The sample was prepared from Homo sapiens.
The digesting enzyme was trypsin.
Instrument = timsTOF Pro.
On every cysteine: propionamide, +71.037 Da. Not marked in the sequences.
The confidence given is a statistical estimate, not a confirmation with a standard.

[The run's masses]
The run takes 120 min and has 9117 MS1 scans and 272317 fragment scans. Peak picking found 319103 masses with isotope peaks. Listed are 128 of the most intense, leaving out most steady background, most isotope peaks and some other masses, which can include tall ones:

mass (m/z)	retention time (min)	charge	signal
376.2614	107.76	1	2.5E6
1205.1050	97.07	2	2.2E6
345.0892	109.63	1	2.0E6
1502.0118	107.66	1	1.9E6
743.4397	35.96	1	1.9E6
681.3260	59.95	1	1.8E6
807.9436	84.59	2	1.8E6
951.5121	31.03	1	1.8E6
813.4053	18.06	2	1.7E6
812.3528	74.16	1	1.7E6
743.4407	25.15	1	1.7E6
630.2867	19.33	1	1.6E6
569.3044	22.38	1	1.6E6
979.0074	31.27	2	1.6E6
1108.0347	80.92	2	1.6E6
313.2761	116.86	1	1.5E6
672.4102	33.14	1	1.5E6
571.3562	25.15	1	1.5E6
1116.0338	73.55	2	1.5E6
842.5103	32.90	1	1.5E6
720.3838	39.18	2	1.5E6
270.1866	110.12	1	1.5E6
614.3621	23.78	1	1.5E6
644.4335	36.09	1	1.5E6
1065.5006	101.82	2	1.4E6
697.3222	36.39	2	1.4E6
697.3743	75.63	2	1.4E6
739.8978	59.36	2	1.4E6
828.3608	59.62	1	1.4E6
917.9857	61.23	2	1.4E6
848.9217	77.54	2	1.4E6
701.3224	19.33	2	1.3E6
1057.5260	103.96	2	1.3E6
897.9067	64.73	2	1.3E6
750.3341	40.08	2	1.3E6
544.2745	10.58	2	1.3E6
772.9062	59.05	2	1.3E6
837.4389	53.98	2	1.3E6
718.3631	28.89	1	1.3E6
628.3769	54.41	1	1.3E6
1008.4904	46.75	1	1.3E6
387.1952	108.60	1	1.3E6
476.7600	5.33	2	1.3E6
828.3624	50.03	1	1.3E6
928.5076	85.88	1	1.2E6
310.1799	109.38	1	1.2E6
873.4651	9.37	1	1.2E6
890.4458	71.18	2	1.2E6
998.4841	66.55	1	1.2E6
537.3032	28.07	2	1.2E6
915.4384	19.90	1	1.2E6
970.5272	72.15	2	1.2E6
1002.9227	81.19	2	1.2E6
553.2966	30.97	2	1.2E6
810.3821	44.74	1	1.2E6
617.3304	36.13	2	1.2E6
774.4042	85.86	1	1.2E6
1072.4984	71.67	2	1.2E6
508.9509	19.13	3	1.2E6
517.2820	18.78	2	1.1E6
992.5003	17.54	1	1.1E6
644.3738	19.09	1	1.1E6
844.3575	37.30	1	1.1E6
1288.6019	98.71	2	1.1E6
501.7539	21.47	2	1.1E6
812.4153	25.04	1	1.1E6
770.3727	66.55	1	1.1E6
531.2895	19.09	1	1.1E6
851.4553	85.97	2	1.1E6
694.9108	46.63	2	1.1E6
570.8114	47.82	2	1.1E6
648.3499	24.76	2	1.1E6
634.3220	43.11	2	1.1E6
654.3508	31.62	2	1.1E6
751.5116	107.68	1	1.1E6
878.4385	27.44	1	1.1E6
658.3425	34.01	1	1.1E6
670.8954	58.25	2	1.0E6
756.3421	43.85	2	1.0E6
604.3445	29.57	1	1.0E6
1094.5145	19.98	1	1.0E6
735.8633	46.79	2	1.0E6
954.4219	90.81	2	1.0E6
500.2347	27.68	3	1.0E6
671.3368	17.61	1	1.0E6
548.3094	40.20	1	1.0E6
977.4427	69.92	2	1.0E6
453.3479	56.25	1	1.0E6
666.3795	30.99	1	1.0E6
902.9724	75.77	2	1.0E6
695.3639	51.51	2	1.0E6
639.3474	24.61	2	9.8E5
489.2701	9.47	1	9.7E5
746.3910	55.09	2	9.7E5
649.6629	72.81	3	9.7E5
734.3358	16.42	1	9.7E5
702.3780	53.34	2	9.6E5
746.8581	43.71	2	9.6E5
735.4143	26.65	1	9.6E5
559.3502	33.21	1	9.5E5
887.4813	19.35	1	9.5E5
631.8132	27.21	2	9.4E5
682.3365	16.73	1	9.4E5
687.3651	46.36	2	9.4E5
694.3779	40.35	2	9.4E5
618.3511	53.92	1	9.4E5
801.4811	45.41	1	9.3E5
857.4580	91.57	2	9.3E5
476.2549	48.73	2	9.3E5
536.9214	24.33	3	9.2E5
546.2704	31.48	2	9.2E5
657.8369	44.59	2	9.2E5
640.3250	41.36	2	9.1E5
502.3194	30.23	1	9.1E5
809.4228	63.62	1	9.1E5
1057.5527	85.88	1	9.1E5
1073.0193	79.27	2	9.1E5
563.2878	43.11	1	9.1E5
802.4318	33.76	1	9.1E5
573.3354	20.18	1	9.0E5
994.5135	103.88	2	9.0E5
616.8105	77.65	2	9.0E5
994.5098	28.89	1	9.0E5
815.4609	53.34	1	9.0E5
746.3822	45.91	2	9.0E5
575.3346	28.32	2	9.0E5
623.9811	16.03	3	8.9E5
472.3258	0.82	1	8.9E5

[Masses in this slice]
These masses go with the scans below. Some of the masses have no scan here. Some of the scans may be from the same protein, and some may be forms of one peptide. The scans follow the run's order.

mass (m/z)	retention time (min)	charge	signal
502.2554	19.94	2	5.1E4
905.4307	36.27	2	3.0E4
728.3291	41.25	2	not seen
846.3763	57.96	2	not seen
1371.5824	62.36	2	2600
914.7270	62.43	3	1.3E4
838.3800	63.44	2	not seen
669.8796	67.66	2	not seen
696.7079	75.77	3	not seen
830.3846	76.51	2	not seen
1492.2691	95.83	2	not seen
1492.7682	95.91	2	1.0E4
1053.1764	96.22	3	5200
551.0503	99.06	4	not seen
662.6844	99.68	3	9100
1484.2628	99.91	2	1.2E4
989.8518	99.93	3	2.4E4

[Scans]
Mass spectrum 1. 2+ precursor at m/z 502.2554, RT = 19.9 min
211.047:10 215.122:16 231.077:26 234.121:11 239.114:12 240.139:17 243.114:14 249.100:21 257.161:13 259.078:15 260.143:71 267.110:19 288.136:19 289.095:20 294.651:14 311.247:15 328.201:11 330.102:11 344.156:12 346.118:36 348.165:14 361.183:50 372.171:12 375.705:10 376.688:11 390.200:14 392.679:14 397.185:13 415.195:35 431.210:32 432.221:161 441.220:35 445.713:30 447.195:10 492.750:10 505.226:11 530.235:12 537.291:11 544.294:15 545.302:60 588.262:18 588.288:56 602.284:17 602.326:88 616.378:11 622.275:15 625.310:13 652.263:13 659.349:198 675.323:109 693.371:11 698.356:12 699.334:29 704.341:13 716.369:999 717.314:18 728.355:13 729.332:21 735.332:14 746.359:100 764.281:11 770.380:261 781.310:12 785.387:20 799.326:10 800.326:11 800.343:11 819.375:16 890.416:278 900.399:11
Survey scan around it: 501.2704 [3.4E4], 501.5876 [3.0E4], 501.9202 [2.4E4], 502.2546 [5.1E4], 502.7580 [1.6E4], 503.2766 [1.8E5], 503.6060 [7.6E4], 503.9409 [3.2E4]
What each peak is:
ion	m/z
a2	260.143
b2	288.136
int CGG	289.095
int CGGG	346.118
y3-NH3	415.195
y3	432.221
y8 2+	445.713
y4	545.302
y5	602.326
y6	659.349
y7-H2O	698.356
y7-NH3	699.334
y7	716.369
y8	890.416
Proposed peptides:
  LCGGGIQER | 99%

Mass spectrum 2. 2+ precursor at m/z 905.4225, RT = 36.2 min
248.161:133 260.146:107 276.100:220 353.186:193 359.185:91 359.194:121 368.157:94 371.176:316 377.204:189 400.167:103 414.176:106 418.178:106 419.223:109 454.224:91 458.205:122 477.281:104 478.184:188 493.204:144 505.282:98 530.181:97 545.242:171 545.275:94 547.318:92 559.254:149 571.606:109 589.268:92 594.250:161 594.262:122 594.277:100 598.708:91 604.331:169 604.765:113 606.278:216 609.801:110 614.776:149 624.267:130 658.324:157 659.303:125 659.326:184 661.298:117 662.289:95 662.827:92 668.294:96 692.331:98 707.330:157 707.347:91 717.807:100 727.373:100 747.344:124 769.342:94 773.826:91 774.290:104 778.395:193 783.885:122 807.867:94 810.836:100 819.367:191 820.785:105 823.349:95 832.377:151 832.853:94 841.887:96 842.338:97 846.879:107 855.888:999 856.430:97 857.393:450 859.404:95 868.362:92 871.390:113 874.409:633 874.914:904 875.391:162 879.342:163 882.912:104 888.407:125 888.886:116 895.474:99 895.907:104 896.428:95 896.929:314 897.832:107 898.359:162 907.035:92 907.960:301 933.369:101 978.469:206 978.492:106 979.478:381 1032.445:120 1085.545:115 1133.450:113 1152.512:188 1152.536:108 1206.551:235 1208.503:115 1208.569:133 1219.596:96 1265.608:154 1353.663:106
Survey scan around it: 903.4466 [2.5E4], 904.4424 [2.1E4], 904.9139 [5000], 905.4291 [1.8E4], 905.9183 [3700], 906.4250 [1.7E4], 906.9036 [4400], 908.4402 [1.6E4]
What each peak is:
ion	m/z
y2	248.161
y3-H2O	359.194
b3	371.176
y3	377.204
y9 2+	454.224
b4	458.205
b5	545.242
y5	547.318
int PCSSL	559.254
y6	604.331
b6	658.324
y8	778.395
b7	832.377
y16-H2O 2+	846.879
y16 2+	855.888
p-H2O 2+	896.428
y10	978.469
b9	1032.445
y11	1152.512
y12	1265.608
Proposed peptides:
  VPCSSLCAESSGAVETK | 99%

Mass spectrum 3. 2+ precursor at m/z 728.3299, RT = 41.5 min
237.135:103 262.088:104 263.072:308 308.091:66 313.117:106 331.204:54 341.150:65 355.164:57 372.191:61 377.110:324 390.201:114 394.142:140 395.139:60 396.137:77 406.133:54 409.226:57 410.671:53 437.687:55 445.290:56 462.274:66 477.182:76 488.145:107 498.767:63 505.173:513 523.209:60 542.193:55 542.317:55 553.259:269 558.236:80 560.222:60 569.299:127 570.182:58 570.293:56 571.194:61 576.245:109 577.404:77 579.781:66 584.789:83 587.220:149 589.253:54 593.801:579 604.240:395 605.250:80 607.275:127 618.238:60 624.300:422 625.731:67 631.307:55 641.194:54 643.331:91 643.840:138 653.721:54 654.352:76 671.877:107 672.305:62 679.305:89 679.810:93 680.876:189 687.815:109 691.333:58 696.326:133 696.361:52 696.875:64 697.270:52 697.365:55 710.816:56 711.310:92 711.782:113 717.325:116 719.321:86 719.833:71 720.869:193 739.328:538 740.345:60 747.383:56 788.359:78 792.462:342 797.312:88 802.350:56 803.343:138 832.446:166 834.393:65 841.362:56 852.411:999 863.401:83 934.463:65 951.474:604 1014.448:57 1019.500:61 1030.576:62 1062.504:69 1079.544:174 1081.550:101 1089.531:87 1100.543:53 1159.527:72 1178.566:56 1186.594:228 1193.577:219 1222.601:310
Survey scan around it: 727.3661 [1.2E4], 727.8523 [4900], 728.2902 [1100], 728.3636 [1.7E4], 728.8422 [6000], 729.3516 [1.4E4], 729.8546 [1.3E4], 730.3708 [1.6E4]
What each peak is:
ion	m/z
int M[Oxidation]N	262.088
b2	263.072
b3-CH4SO	313.117
y3-H2O	372.191
b3	377.110
y3	390.201
b4-NH3	488.145
b4	505.173
y4	553.259
a5	576.245
b5-NH3	587.220
b5	604.240
y5-NH3	607.275
y5	624.300
p-CH4SO 2+	696.326
b6	717.325
p-H2O 2+	719.321
y6	739.328
y7-H2O	834.393
y7	852.411
y8-NH3	934.463
y8	951.474
y9-NH3	1062.504
y9	1079.544
y10	1193.577
Proposed peptides:
  DM[Oxidation]NQVLDAYENK | 99%

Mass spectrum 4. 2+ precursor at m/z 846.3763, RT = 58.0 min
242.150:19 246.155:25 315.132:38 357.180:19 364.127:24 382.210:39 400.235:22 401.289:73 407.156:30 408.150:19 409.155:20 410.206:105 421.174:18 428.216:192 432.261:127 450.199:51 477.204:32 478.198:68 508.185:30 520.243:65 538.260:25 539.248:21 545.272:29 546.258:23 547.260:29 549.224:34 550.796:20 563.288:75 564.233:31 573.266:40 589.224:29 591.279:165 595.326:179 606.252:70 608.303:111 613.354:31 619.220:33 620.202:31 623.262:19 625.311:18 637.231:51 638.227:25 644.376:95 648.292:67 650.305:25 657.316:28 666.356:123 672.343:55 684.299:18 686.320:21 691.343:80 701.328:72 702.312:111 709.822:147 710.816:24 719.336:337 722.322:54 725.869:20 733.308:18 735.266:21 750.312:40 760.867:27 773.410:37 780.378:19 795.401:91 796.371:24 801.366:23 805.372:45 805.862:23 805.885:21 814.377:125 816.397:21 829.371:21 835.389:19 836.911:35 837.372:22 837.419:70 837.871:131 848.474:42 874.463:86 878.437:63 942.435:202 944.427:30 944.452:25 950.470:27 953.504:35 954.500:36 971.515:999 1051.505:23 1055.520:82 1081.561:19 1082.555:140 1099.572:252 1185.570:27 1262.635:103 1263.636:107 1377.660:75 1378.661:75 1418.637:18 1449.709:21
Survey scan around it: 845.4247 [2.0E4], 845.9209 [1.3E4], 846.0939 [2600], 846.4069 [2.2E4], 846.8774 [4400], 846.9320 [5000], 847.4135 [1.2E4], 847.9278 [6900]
What each peak is:
ion	m/z
y2	246.155
y4	432.261
b4	508.185
y5	595.326
b5-H2O	619.220
b5	637.231
y6	666.356
y12 2+	709.822
a6	722.322
b6	750.312
y7	795.401
p-CH4SO 2+	814.377
p-H2O 2+	837.372
p-NH3 2+	837.871
y8-CH4SO	878.437
y8	942.435
y9	1055.520
y12	1418.637
Proposed peptides:
  WSSM[Oxidation]EIM[Oxidation]EAYSVAR | 99%
Likely co-fragmented peptide: IGAADYQPTEQDILR, charge 2, m/z 845.43; its peaks: b3 242.150, y3 401.289, b5 428.216, b6 591.279, y5 644.376, b7 719.336, y7 874.463, y8 971.515, y9 1099.572, y10 1262.635, y11 1377.660

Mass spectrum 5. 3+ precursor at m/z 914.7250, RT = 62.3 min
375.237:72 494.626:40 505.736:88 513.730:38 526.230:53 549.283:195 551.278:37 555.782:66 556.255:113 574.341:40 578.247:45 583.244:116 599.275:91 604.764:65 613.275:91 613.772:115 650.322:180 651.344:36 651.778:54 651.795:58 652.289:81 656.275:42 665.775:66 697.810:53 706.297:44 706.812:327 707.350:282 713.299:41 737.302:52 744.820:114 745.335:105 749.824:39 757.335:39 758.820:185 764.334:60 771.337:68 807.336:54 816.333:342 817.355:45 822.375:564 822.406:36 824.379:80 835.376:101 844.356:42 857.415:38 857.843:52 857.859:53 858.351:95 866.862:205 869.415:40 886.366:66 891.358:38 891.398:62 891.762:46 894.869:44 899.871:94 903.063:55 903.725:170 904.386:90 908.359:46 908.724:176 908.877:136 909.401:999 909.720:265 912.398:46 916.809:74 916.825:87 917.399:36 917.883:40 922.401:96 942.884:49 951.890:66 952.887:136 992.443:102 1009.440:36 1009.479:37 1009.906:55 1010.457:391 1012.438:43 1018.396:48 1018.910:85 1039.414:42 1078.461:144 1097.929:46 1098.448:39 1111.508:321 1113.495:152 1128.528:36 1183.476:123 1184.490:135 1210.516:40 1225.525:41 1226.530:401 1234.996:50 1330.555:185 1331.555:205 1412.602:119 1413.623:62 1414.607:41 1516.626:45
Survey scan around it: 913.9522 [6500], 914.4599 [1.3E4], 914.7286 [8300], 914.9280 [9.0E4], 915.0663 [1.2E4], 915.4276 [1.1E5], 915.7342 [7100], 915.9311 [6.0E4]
What each peak is:
ion	m/z
y3	375.237
y9 2+	505.736
b5	526.230
y4	549.283
y10 2+	556.255
b11-H2O 2+	583.244
y11-H2O 2+	604.764
y11 2+	613.772
y5	650.322
b12 2+	665.775
y12-H2O 2+	697.810
y12 2+	706.812
y6	707.350
b13-H2O 2+	749.824
b13 2+	758.820
b7	764.334
y13-H2O 2+	771.337
b14-H2O 2+	807.336
b14 2+	816.333
b8-H2O	817.355
y7	822.375
b8	835.376
b15-H2O 2+	857.859
y14-H2O 2+	858.351
b15 2+	866.862
y8-H2O	891.398
b9-H2O	904.386
b16-H2O 2+	908.359
p-H2O 3+	908.724
y8	909.401
b9	922.401
b17-H2O 2+	951.890
y9-H2O	992.443
b10	1009.440
y9	1010.457
b18 2+	1018.396
y10	1111.508
b11	1183.476
b21 2+	1184.490
y11	1226.530
b22 2+	1234.996
b12	1330.555
b12 13C	1331.555
y12	1412.602
b13	1516.626
Proposed peptides:
  SAYGFHTASSCFWDTTSDGTCTVR | 99%

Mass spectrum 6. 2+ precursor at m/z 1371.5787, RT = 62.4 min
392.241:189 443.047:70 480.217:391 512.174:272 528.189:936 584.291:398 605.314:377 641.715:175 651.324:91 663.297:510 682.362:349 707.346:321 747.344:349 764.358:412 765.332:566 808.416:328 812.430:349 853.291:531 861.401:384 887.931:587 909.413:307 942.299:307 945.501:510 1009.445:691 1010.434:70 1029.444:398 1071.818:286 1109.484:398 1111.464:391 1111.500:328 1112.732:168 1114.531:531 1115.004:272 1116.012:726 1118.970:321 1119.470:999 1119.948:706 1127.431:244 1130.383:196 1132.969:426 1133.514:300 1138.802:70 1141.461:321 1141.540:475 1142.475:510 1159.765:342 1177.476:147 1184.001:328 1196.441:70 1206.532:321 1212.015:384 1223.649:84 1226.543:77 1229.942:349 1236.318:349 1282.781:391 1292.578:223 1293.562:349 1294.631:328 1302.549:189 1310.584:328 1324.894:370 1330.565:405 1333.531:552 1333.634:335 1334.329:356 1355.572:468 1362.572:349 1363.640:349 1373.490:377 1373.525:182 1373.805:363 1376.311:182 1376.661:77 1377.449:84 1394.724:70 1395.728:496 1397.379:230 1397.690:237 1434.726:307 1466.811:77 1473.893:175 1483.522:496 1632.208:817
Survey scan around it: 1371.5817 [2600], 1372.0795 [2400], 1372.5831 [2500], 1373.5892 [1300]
Same neutral mass as scan 5, in a different charge state and at about the same time. The peaks in common include that scan's b10, b12, y6, y8, y10 and y11.
What each peak is:
ion	m/z
b6	663.297
y6	707.346
y8	909.413
b10	1009.445
y10	1111.500
y11	1226.543
y22 2+	1292.578
b12	1330.565
p-H2O 2+	1362.572
Proposed peptides:
  SAYGFHTASSCFWDTTSDGTCTVR | 90%

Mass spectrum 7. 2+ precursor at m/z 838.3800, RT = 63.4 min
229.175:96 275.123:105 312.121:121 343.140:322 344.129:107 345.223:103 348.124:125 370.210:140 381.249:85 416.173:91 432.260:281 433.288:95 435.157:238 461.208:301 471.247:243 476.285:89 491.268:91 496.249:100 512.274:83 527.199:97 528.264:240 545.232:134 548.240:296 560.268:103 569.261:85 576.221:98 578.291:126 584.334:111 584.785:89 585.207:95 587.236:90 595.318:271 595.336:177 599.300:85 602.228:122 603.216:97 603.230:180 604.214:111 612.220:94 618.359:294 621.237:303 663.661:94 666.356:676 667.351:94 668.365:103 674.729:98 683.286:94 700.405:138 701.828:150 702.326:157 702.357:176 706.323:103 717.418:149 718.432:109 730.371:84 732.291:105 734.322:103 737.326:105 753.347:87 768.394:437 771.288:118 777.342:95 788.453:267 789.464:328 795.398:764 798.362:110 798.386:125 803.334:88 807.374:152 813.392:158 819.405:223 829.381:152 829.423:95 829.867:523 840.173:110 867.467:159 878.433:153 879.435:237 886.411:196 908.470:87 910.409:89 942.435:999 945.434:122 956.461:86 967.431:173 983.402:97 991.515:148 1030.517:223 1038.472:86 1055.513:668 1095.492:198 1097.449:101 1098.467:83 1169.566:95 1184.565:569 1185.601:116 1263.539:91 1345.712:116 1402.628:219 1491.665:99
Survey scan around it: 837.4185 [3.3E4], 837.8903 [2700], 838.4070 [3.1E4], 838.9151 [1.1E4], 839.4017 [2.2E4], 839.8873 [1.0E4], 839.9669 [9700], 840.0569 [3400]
Compared with scan 4, the neutral mass is about 15.99 Da lighter. Recurring here: scan 4's y4, y5, y6, y7, y8 and y9. Shifted by that mass, divided by the ion's charge: that scan's b5 to 621.237, b6 to 734.322, y12 to 1402.628, y12 2+ to 701.828.
What each peak is:
ion	m/z
b3-H2O	343.140
y3	345.223
int SME	348.124
y4	432.260
int SSME	435.157
int SMEI	461.208
y9 2+	528.264
y5-NH3	578.291
y5	595.318
b5-H2O	603.216
b5	621.237
y6	666.356
y12 2+	701.828
y12 2+ 13C	702.326
a6	706.323
b6	734.322
y7	795.398
p-H2O 2+	829.381
p-NH3 2+	829.867
y8-CH4SO	878.433
y8	942.435
y9-CH4SO	991.515
y9	1055.513
y10	1184.565
y12	1402.628
Proposed peptides:
  WSSMEIM[Oxidation]EAYSVAR | 99%

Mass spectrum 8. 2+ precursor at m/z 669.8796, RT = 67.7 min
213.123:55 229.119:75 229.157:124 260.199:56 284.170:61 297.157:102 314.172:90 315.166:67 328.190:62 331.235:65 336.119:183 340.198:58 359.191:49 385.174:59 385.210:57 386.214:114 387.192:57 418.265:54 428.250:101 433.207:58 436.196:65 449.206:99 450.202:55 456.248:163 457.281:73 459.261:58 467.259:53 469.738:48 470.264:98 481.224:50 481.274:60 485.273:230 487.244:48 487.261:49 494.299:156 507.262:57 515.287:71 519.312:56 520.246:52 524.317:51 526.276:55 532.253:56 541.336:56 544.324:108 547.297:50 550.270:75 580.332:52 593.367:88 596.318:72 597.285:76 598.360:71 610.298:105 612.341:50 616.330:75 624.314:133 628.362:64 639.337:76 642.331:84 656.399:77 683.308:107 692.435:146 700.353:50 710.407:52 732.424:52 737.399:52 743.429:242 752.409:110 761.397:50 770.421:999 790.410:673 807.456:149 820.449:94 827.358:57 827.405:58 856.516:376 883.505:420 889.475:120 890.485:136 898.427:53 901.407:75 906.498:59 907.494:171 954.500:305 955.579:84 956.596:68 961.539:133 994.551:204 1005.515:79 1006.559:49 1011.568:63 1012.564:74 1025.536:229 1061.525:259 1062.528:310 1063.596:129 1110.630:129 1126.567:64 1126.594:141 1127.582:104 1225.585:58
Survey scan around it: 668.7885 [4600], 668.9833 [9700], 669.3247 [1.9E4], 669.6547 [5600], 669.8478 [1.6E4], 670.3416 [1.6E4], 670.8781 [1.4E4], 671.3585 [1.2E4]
What each peak is:
ion	m/z
b2	229.119
y2	284.170
b3	328.190
a4	428.250
b4	456.248
int EVQL	470.264
y4	544.324
y9-NH3 2+	547.297
int PELFH	624.314
y6-H2O	752.409
y6	770.421
y7	883.505
b8-H2O	890.485
y8-NH3	994.551
y8	1011.568
y8 13C	1012.564
y9	1110.630
Proposed peptides:
  VEVQLPELFHK | 99%
Likely co-fragmented peptide: LYGDVPFIEER, charge 2, m/z 669.35; its peaks: y3 433.207, b4 449.206, y6 790.410, y7 889.475, y9 1061.525

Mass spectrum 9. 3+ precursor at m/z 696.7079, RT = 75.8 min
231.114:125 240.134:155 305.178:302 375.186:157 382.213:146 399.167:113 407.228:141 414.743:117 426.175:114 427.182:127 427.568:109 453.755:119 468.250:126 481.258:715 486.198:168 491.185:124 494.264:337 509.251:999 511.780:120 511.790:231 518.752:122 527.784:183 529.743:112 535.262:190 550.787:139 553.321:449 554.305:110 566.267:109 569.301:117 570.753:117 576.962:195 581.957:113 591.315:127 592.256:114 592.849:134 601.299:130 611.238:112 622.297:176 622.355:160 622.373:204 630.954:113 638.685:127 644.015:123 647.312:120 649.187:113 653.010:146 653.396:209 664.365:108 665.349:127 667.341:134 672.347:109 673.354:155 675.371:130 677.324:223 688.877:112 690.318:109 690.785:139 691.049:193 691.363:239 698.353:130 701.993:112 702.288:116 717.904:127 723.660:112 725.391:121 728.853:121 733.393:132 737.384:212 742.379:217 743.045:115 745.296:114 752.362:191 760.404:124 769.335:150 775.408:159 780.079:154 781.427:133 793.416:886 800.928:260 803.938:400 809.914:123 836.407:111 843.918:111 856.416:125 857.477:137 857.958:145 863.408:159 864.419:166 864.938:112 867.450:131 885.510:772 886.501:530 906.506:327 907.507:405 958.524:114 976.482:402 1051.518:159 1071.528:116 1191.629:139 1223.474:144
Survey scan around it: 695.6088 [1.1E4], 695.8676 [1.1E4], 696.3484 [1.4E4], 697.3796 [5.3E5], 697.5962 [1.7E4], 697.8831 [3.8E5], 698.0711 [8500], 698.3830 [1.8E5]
What each peak is:
ion	m/z
b4	375.186
y8 2+	453.755
y4	494.264
b10 2+	535.262
y5	622.355
y17 3+	638.685
y7-H2O	775.408
y7	793.416
y14 2+	800.928
y15 2+	857.477
b8	867.450
y8	906.506
b10-H2O	1051.518
Proposed peptides:
  SSSIIHEIDSILGNKPYSK | 85%

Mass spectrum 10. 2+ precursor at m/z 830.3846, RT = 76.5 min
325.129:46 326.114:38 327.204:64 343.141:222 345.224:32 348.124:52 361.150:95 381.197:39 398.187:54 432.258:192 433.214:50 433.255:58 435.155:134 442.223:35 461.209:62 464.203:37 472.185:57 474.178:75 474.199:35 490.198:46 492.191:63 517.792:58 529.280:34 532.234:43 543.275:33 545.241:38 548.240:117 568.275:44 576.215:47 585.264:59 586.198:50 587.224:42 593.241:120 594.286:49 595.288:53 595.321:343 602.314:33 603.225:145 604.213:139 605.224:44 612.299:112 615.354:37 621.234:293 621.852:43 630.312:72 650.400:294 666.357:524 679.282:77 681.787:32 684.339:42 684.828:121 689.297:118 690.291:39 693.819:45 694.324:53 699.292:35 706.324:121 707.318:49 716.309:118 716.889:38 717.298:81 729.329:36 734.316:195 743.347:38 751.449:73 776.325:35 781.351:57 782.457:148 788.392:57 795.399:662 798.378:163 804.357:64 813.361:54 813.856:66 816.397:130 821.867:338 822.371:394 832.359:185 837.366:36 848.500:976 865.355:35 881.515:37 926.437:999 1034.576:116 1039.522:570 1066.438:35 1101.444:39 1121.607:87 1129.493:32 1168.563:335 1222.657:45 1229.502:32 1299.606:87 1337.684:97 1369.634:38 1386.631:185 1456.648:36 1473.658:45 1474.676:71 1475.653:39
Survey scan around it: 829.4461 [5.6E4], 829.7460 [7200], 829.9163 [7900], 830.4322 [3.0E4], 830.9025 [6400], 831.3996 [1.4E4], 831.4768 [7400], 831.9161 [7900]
Compared with scan 7, this peptide measures about 15.99 Da lighter. Shared peaks include scan 7's b5, b6, y3, y4, y5, y6 and y7. Shifted by that mass, divided by the ion's charge: that scan's y8 to 926.437, y9 to 1039.522, y10 to 1168.563, y12 to 1386.631, y12 2+ to 693.819.
What each peak is:
ion	m/z
b3-H2O	343.141
y3	345.224
int SME	348.124
b3	361.150
y4	432.258
int SSME	435.155
b4-H2O	474.178
b4	492.191
a5	593.241
y5	595.321
b5-H2O	603.225
b5	621.234
y6	666.357
y12 2+	693.819
y12 2+ 13C	694.324
a6	706.324
b6-H2O	716.309
b6	734.316
y7	795.399
p-NH3 2+	821.867
p-NH3 2+ 13C	822.371
a7	837.366
b7	865.355
y8	926.437
y9	1039.522
y10	1168.563
y11	1299.606
y12	1386.631
y13-NH3	1456.648
y13	1473.658
Proposed peptides:
  WSSMEIMEAYSVAR | 99%

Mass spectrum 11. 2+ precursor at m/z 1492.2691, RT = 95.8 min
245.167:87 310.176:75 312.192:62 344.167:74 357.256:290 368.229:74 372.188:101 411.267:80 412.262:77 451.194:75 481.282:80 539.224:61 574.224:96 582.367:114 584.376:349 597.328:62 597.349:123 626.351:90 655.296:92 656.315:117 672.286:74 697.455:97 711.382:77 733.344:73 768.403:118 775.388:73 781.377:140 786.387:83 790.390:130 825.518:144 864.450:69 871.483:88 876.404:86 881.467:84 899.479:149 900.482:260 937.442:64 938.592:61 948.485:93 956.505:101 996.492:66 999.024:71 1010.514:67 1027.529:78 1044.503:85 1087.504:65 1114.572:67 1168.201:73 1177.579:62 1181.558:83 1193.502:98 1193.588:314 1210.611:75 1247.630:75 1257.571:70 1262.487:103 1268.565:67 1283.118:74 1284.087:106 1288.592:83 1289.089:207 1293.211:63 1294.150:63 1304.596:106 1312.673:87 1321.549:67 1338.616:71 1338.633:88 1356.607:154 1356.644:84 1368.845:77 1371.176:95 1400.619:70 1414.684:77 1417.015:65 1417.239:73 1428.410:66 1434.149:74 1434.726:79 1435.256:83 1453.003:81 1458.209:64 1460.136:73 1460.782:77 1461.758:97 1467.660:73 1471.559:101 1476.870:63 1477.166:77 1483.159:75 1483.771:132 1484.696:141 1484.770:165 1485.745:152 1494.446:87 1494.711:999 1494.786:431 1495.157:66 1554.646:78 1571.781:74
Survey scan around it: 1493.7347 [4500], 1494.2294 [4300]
What each peak is:
ion	m/z
y3	357.256
y5	584.376
b7-H2O	655.296
y6	697.455
b8-H2O	768.403
b8	786.387
y8	825.518
a9	871.483
b9-H2O	881.467
b9	899.479
y9	938.592
b10	956.505
b11-NH3	1010.514
b11	1027.529
b12	1114.572
b13-H2O	1210.611
b15	1414.684
y28 2+	1435.256
p-NH3 2+	1483.771
Proposed peptides:
  NEGVSSVLLGASNADQLM[Oxidation]ENIGAIQVLPK | 90%

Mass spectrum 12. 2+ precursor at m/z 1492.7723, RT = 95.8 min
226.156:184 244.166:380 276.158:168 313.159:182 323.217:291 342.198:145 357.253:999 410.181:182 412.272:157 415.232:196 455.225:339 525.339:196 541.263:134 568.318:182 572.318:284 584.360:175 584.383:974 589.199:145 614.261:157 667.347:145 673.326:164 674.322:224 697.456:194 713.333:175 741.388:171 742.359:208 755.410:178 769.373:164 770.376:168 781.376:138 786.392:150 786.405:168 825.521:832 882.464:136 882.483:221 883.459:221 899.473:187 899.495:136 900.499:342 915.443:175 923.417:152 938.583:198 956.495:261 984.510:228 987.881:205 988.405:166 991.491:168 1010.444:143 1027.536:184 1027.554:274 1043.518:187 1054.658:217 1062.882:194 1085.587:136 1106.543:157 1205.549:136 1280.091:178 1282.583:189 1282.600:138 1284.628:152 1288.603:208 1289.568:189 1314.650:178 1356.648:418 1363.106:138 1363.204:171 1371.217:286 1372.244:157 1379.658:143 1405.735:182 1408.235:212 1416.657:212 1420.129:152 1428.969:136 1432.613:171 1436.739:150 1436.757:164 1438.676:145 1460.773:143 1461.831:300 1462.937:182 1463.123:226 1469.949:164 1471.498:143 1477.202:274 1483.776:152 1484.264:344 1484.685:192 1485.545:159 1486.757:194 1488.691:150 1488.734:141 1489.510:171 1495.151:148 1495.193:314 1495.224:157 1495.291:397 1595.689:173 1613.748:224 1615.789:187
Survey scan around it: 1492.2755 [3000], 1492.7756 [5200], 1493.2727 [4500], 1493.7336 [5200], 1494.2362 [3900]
What each peak is:
ion	m/z
y2-H2O	226.156
y2	244.166
y3	357.253
y5	584.383
b7	673.326
y6	697.456
b8-NH3	769.373
b8	786.405
y8	825.521
b9-NH3	882.464
b9	899.473
b10	956.495
b11	1027.536
y20 2+	1043.518
y27 2+	1371.217
p-CH4SO 2+	1460.773
p-H2O 2+	1483.776
p-NH3 2+	1484.264
Proposed peptides:
  NEGVSSVLLGASN[Deamidated]ADQLM[Oxidation]ENIGAIQVLPK | 30%
  NEGVSSVLLGASNADQLM[Oxidation]EN[Deamidated]IGAIQVLPK | 25%
  NEGVSSVLLGASNADQLM[Oxidation]ENIGAIQVLPK via the M+1 peak | 15%
  NEGVSSVLLGASNADQ[Deamidated]LM[Oxidation]ENIGAIQVLPK | 10%

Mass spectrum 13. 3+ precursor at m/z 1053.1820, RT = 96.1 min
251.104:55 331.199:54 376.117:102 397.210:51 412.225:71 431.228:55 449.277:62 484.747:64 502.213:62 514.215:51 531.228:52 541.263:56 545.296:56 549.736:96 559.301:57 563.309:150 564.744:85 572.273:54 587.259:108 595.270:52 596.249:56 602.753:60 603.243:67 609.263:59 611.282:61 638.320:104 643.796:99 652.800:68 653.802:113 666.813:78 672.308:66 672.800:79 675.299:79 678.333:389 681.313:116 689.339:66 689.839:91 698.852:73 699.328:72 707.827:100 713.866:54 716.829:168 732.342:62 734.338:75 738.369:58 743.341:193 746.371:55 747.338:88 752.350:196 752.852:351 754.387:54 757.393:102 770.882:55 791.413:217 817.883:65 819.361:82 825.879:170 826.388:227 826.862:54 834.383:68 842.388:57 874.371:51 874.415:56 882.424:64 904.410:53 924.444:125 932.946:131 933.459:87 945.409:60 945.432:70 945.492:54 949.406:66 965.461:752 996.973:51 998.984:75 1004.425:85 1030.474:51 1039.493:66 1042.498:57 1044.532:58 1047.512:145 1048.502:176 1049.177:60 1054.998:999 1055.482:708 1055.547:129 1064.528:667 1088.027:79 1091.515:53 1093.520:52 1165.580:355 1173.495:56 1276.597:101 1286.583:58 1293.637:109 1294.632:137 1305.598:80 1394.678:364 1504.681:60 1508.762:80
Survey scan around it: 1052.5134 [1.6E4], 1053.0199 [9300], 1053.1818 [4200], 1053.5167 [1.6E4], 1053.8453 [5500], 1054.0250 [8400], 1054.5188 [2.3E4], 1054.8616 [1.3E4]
What each peak is:
ion	m/z
b8 2+	502.213
y5-H2O	545.296
y5	563.309
b10-H2O 2+	587.259
b10 2+	596.249
y11-H2O 2+	638.320
b11-H2O 2+	643.796
b11 2+	652.800
b12-H2O 2+	672.308
b12-NH3 2+	672.800
y6	678.333
b12 2+	681.313
y12-NH3 2+	689.339
y12-NH3 2+ 13C	689.839
b13-H2O 2+	707.827
b13 2+	716.829
b14-H2O 2+	743.341
b14 2+	752.350
b14 2+ 13C	752.852
y13 2+	754.387
y7	791.413
b15 2+	825.879
b15 2+ 13C	826.388
b7	874.371
b16 2+	882.424
b17-NH3 2+	924.444
b17 2+	932.946
y8	965.461
b18 2+	996.973
b19 2+	1047.512
y9	1064.528
b20-H2O 2+	1088.027
y10	1165.580
b10-H2O	1173.495
y11-NH3	1276.597
b11-H2O	1286.583
y11	1293.637
y11 13C	1294.632
y12	1394.678
Proposed peptides:
  GQFHEFQESTIGAAFLTQTVCLDDTTVK | 99%

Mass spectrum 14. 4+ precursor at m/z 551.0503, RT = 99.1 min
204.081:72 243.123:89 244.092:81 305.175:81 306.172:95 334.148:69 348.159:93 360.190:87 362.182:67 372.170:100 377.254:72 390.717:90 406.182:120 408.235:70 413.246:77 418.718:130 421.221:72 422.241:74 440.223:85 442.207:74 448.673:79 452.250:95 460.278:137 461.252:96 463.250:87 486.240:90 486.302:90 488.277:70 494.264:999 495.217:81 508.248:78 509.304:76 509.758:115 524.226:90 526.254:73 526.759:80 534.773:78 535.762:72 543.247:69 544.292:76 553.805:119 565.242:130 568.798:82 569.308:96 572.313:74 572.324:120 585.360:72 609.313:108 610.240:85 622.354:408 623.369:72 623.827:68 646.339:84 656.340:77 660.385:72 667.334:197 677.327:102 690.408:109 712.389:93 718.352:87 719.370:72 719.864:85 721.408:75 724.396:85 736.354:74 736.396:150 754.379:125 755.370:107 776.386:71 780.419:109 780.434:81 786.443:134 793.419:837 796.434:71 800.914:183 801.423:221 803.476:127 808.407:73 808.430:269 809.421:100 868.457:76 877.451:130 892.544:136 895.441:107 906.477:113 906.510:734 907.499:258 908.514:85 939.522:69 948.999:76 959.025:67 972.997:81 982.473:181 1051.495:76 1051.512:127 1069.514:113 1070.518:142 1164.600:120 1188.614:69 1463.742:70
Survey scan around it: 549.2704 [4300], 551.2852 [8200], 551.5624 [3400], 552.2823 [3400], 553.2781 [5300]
Relative to scan 9, the neutral mass is about 113.07 Da heavier. Shared peaks include scan 9's y4, y5, y7, y8 and y14 2+.
What each peak is:
ion	m/z
y6-NH3 2+	360.190
a5	460.278
b5	488.277
y4	494.264
int HEID	495.217
y10 2+	553.805
y5	622.354
y6-NH3	719.370
b14-H2O 2+	724.396
y6	736.396
y7-NH3	776.386
y7	793.419
y14 2+	800.914
y8	906.510
y17-NH3 2+	948.999
b11-H2O	1164.600
Proposed peptides:
  LSSSIIHEIDSILGNKPYSK | 90%

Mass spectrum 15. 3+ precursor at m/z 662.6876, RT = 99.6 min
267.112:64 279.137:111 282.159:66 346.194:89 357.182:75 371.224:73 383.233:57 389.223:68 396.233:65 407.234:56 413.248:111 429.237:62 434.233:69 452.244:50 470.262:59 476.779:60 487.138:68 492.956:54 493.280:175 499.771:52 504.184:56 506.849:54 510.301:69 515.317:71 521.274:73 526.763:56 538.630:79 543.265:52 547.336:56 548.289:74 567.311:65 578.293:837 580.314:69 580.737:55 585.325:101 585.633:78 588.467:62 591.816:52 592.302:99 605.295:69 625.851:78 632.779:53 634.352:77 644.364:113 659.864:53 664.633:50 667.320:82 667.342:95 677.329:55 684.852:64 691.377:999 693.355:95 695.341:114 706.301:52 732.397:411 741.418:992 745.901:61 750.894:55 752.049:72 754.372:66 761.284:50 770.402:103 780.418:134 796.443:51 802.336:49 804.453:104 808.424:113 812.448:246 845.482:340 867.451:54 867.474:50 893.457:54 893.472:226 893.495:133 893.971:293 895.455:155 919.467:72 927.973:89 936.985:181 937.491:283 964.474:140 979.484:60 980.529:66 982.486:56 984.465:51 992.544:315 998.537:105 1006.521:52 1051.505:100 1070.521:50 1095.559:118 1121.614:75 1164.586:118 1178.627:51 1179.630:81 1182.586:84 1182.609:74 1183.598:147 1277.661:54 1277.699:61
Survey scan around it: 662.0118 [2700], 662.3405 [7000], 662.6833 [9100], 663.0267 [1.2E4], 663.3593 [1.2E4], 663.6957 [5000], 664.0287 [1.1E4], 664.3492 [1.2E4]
Compared with scan 14, the neutral mass is about 215.13 Da lighter. Shifted by that mass: that scan's y4 to 279.137 (y2 here), y5 to 407.234 (y3 here), y6 to 521.274 (y4 here), y7 to 578.293 (y5 here), y8 to 691.377 (y6 here).
What each peak is:
ion	m/z
y2	279.137
y6 2+	346.194
b4-H2O	357.182
y3	407.234
int LGNK	413.248
int IDSI	429.237
b8 2+	434.233
b5-H2O	470.262
int IIHE	493.280
y4	521.274
b10 2+	548.289
y5	578.293
y12-NH3 2+	684.852
y6	691.377
y12 2+	693.355
y7	804.453
b8	867.451
y16 2+	893.472
b17-H2O 2+	893.971
y17-H2O 2+	927.973
y17 2+	936.985
y17 2+ 13C	937.491
b9	980.529
y9	1006.521
b10	1095.559
b11-H2O	1164.586
b11	1182.609
b12-H2O	1277.661
Proposed peptides:
  LSSSIIHEIDSILGNKPY | 99%

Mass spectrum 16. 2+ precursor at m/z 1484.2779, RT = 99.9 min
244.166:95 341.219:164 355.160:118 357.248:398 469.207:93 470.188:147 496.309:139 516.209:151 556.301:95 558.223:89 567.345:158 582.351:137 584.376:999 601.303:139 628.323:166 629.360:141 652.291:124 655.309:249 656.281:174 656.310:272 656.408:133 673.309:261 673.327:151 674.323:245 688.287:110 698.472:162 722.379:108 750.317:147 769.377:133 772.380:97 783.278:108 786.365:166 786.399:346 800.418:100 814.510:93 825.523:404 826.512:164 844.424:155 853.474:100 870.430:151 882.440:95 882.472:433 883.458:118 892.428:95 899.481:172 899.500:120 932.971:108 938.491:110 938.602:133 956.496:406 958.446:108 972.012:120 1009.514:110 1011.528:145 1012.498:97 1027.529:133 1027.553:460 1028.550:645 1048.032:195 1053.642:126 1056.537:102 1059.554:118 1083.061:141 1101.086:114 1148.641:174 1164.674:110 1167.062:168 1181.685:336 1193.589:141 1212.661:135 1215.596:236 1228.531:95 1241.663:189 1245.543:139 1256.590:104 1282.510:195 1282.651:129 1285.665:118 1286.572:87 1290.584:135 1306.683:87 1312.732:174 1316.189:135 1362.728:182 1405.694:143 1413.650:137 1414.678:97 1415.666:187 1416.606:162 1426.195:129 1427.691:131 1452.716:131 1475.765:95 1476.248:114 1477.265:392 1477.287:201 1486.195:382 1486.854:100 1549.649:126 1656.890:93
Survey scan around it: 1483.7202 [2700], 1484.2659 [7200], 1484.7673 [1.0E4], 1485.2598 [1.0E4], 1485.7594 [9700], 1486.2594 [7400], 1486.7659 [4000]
Compared with scan 11, the neutral mass is about 15.98 Da lighter. Recurring here: scan 11's b8, b9, b10, b15, y3, y5, y8 and y9.
What each peak is:
ion	m/z
y2	244.166
int IQV	341.219
y3	357.248
b5-H2O	469.207
b5-NH3	470.188
y5-NH3	567.345
y5	584.376
b7-H2O	655.309
b7-NH3	656.281
b7	673.309
b8-NH3	769.377
b8	786.399
y8	825.523
b9	899.481
b10-H2O	938.491
y9	938.602
b10	956.496
b11-H2O	1009.514
b11	1027.553
y21-NH3 2+	1083.061
y11-NH3	1164.674
y11	1181.685
y12	1312.732
y27 2+	1362.728
b15	1414.678
p-NH3 2+	1475.765
Proposed peptides:
  NEGVSSVLLGASNADQLMENIGAIQVLPK | 99%

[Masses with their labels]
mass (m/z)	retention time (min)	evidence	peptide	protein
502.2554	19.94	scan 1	LCGGGIQER	SPON1
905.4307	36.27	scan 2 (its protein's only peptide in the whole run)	VPCSSLCAESSGAVETK	PEX6 (rests on one peptide)
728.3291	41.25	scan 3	DM[Oxidation]NQVLDAYENK	WARS1
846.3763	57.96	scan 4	WSSM[Oxidation]EIM[Oxidation]EAYSVAR	KCNAB2
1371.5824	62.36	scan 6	SAYGFHTASSCFWDTTSDGTCTVR	DYNLT3
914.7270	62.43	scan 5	SAYGFHTASSCFWDTTSDGTCTVR	DYNLT3
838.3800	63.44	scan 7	WSSMEIM[Oxidation]EAYSVAR	KCNAB2
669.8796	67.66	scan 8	VEVQLPELFHK	KCNAB2
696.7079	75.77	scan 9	SSSIIHEIDSILGNKPYSK	KCNAB2
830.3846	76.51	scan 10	WSSMEIMEAYSVAR	KCNAB2
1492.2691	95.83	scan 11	NEGVSSVLLGASNADQLM[Oxidation]ENIGAIQVLPK	KCNAB2
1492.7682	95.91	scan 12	NEGVSSVLLGASN[Deamidated]ADQLM[Oxidation]ENIGAIQVLPK (modification uncertain)	KCNAB2
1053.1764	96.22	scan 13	GQFHEFQESTIGAAFLTQTVCLDDTTVK	RAB5A
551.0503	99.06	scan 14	LSSSIIHEIDSILGNKPYSK	KCNAB2
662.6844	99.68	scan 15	LSSSIIHEIDSILGNKPY	KCNAB2
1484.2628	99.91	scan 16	NEGVSSVLLGASNADQLMENIGAIQVLPK	KCNAB2
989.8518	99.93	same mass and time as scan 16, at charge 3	NEGVSSVLLGASNADQLMENIGAIQVLPK	KCNAB2

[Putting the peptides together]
- Scans 4, 7, 8, 9, 10, 11, 12, 14, 15 and 16: 6 peptides of Voltage-gated potassium channel subunit beta-2 (KCNAB2, Q13303). These scans cover residues 190-203, 225-235 and 314-362 of its 367 residues.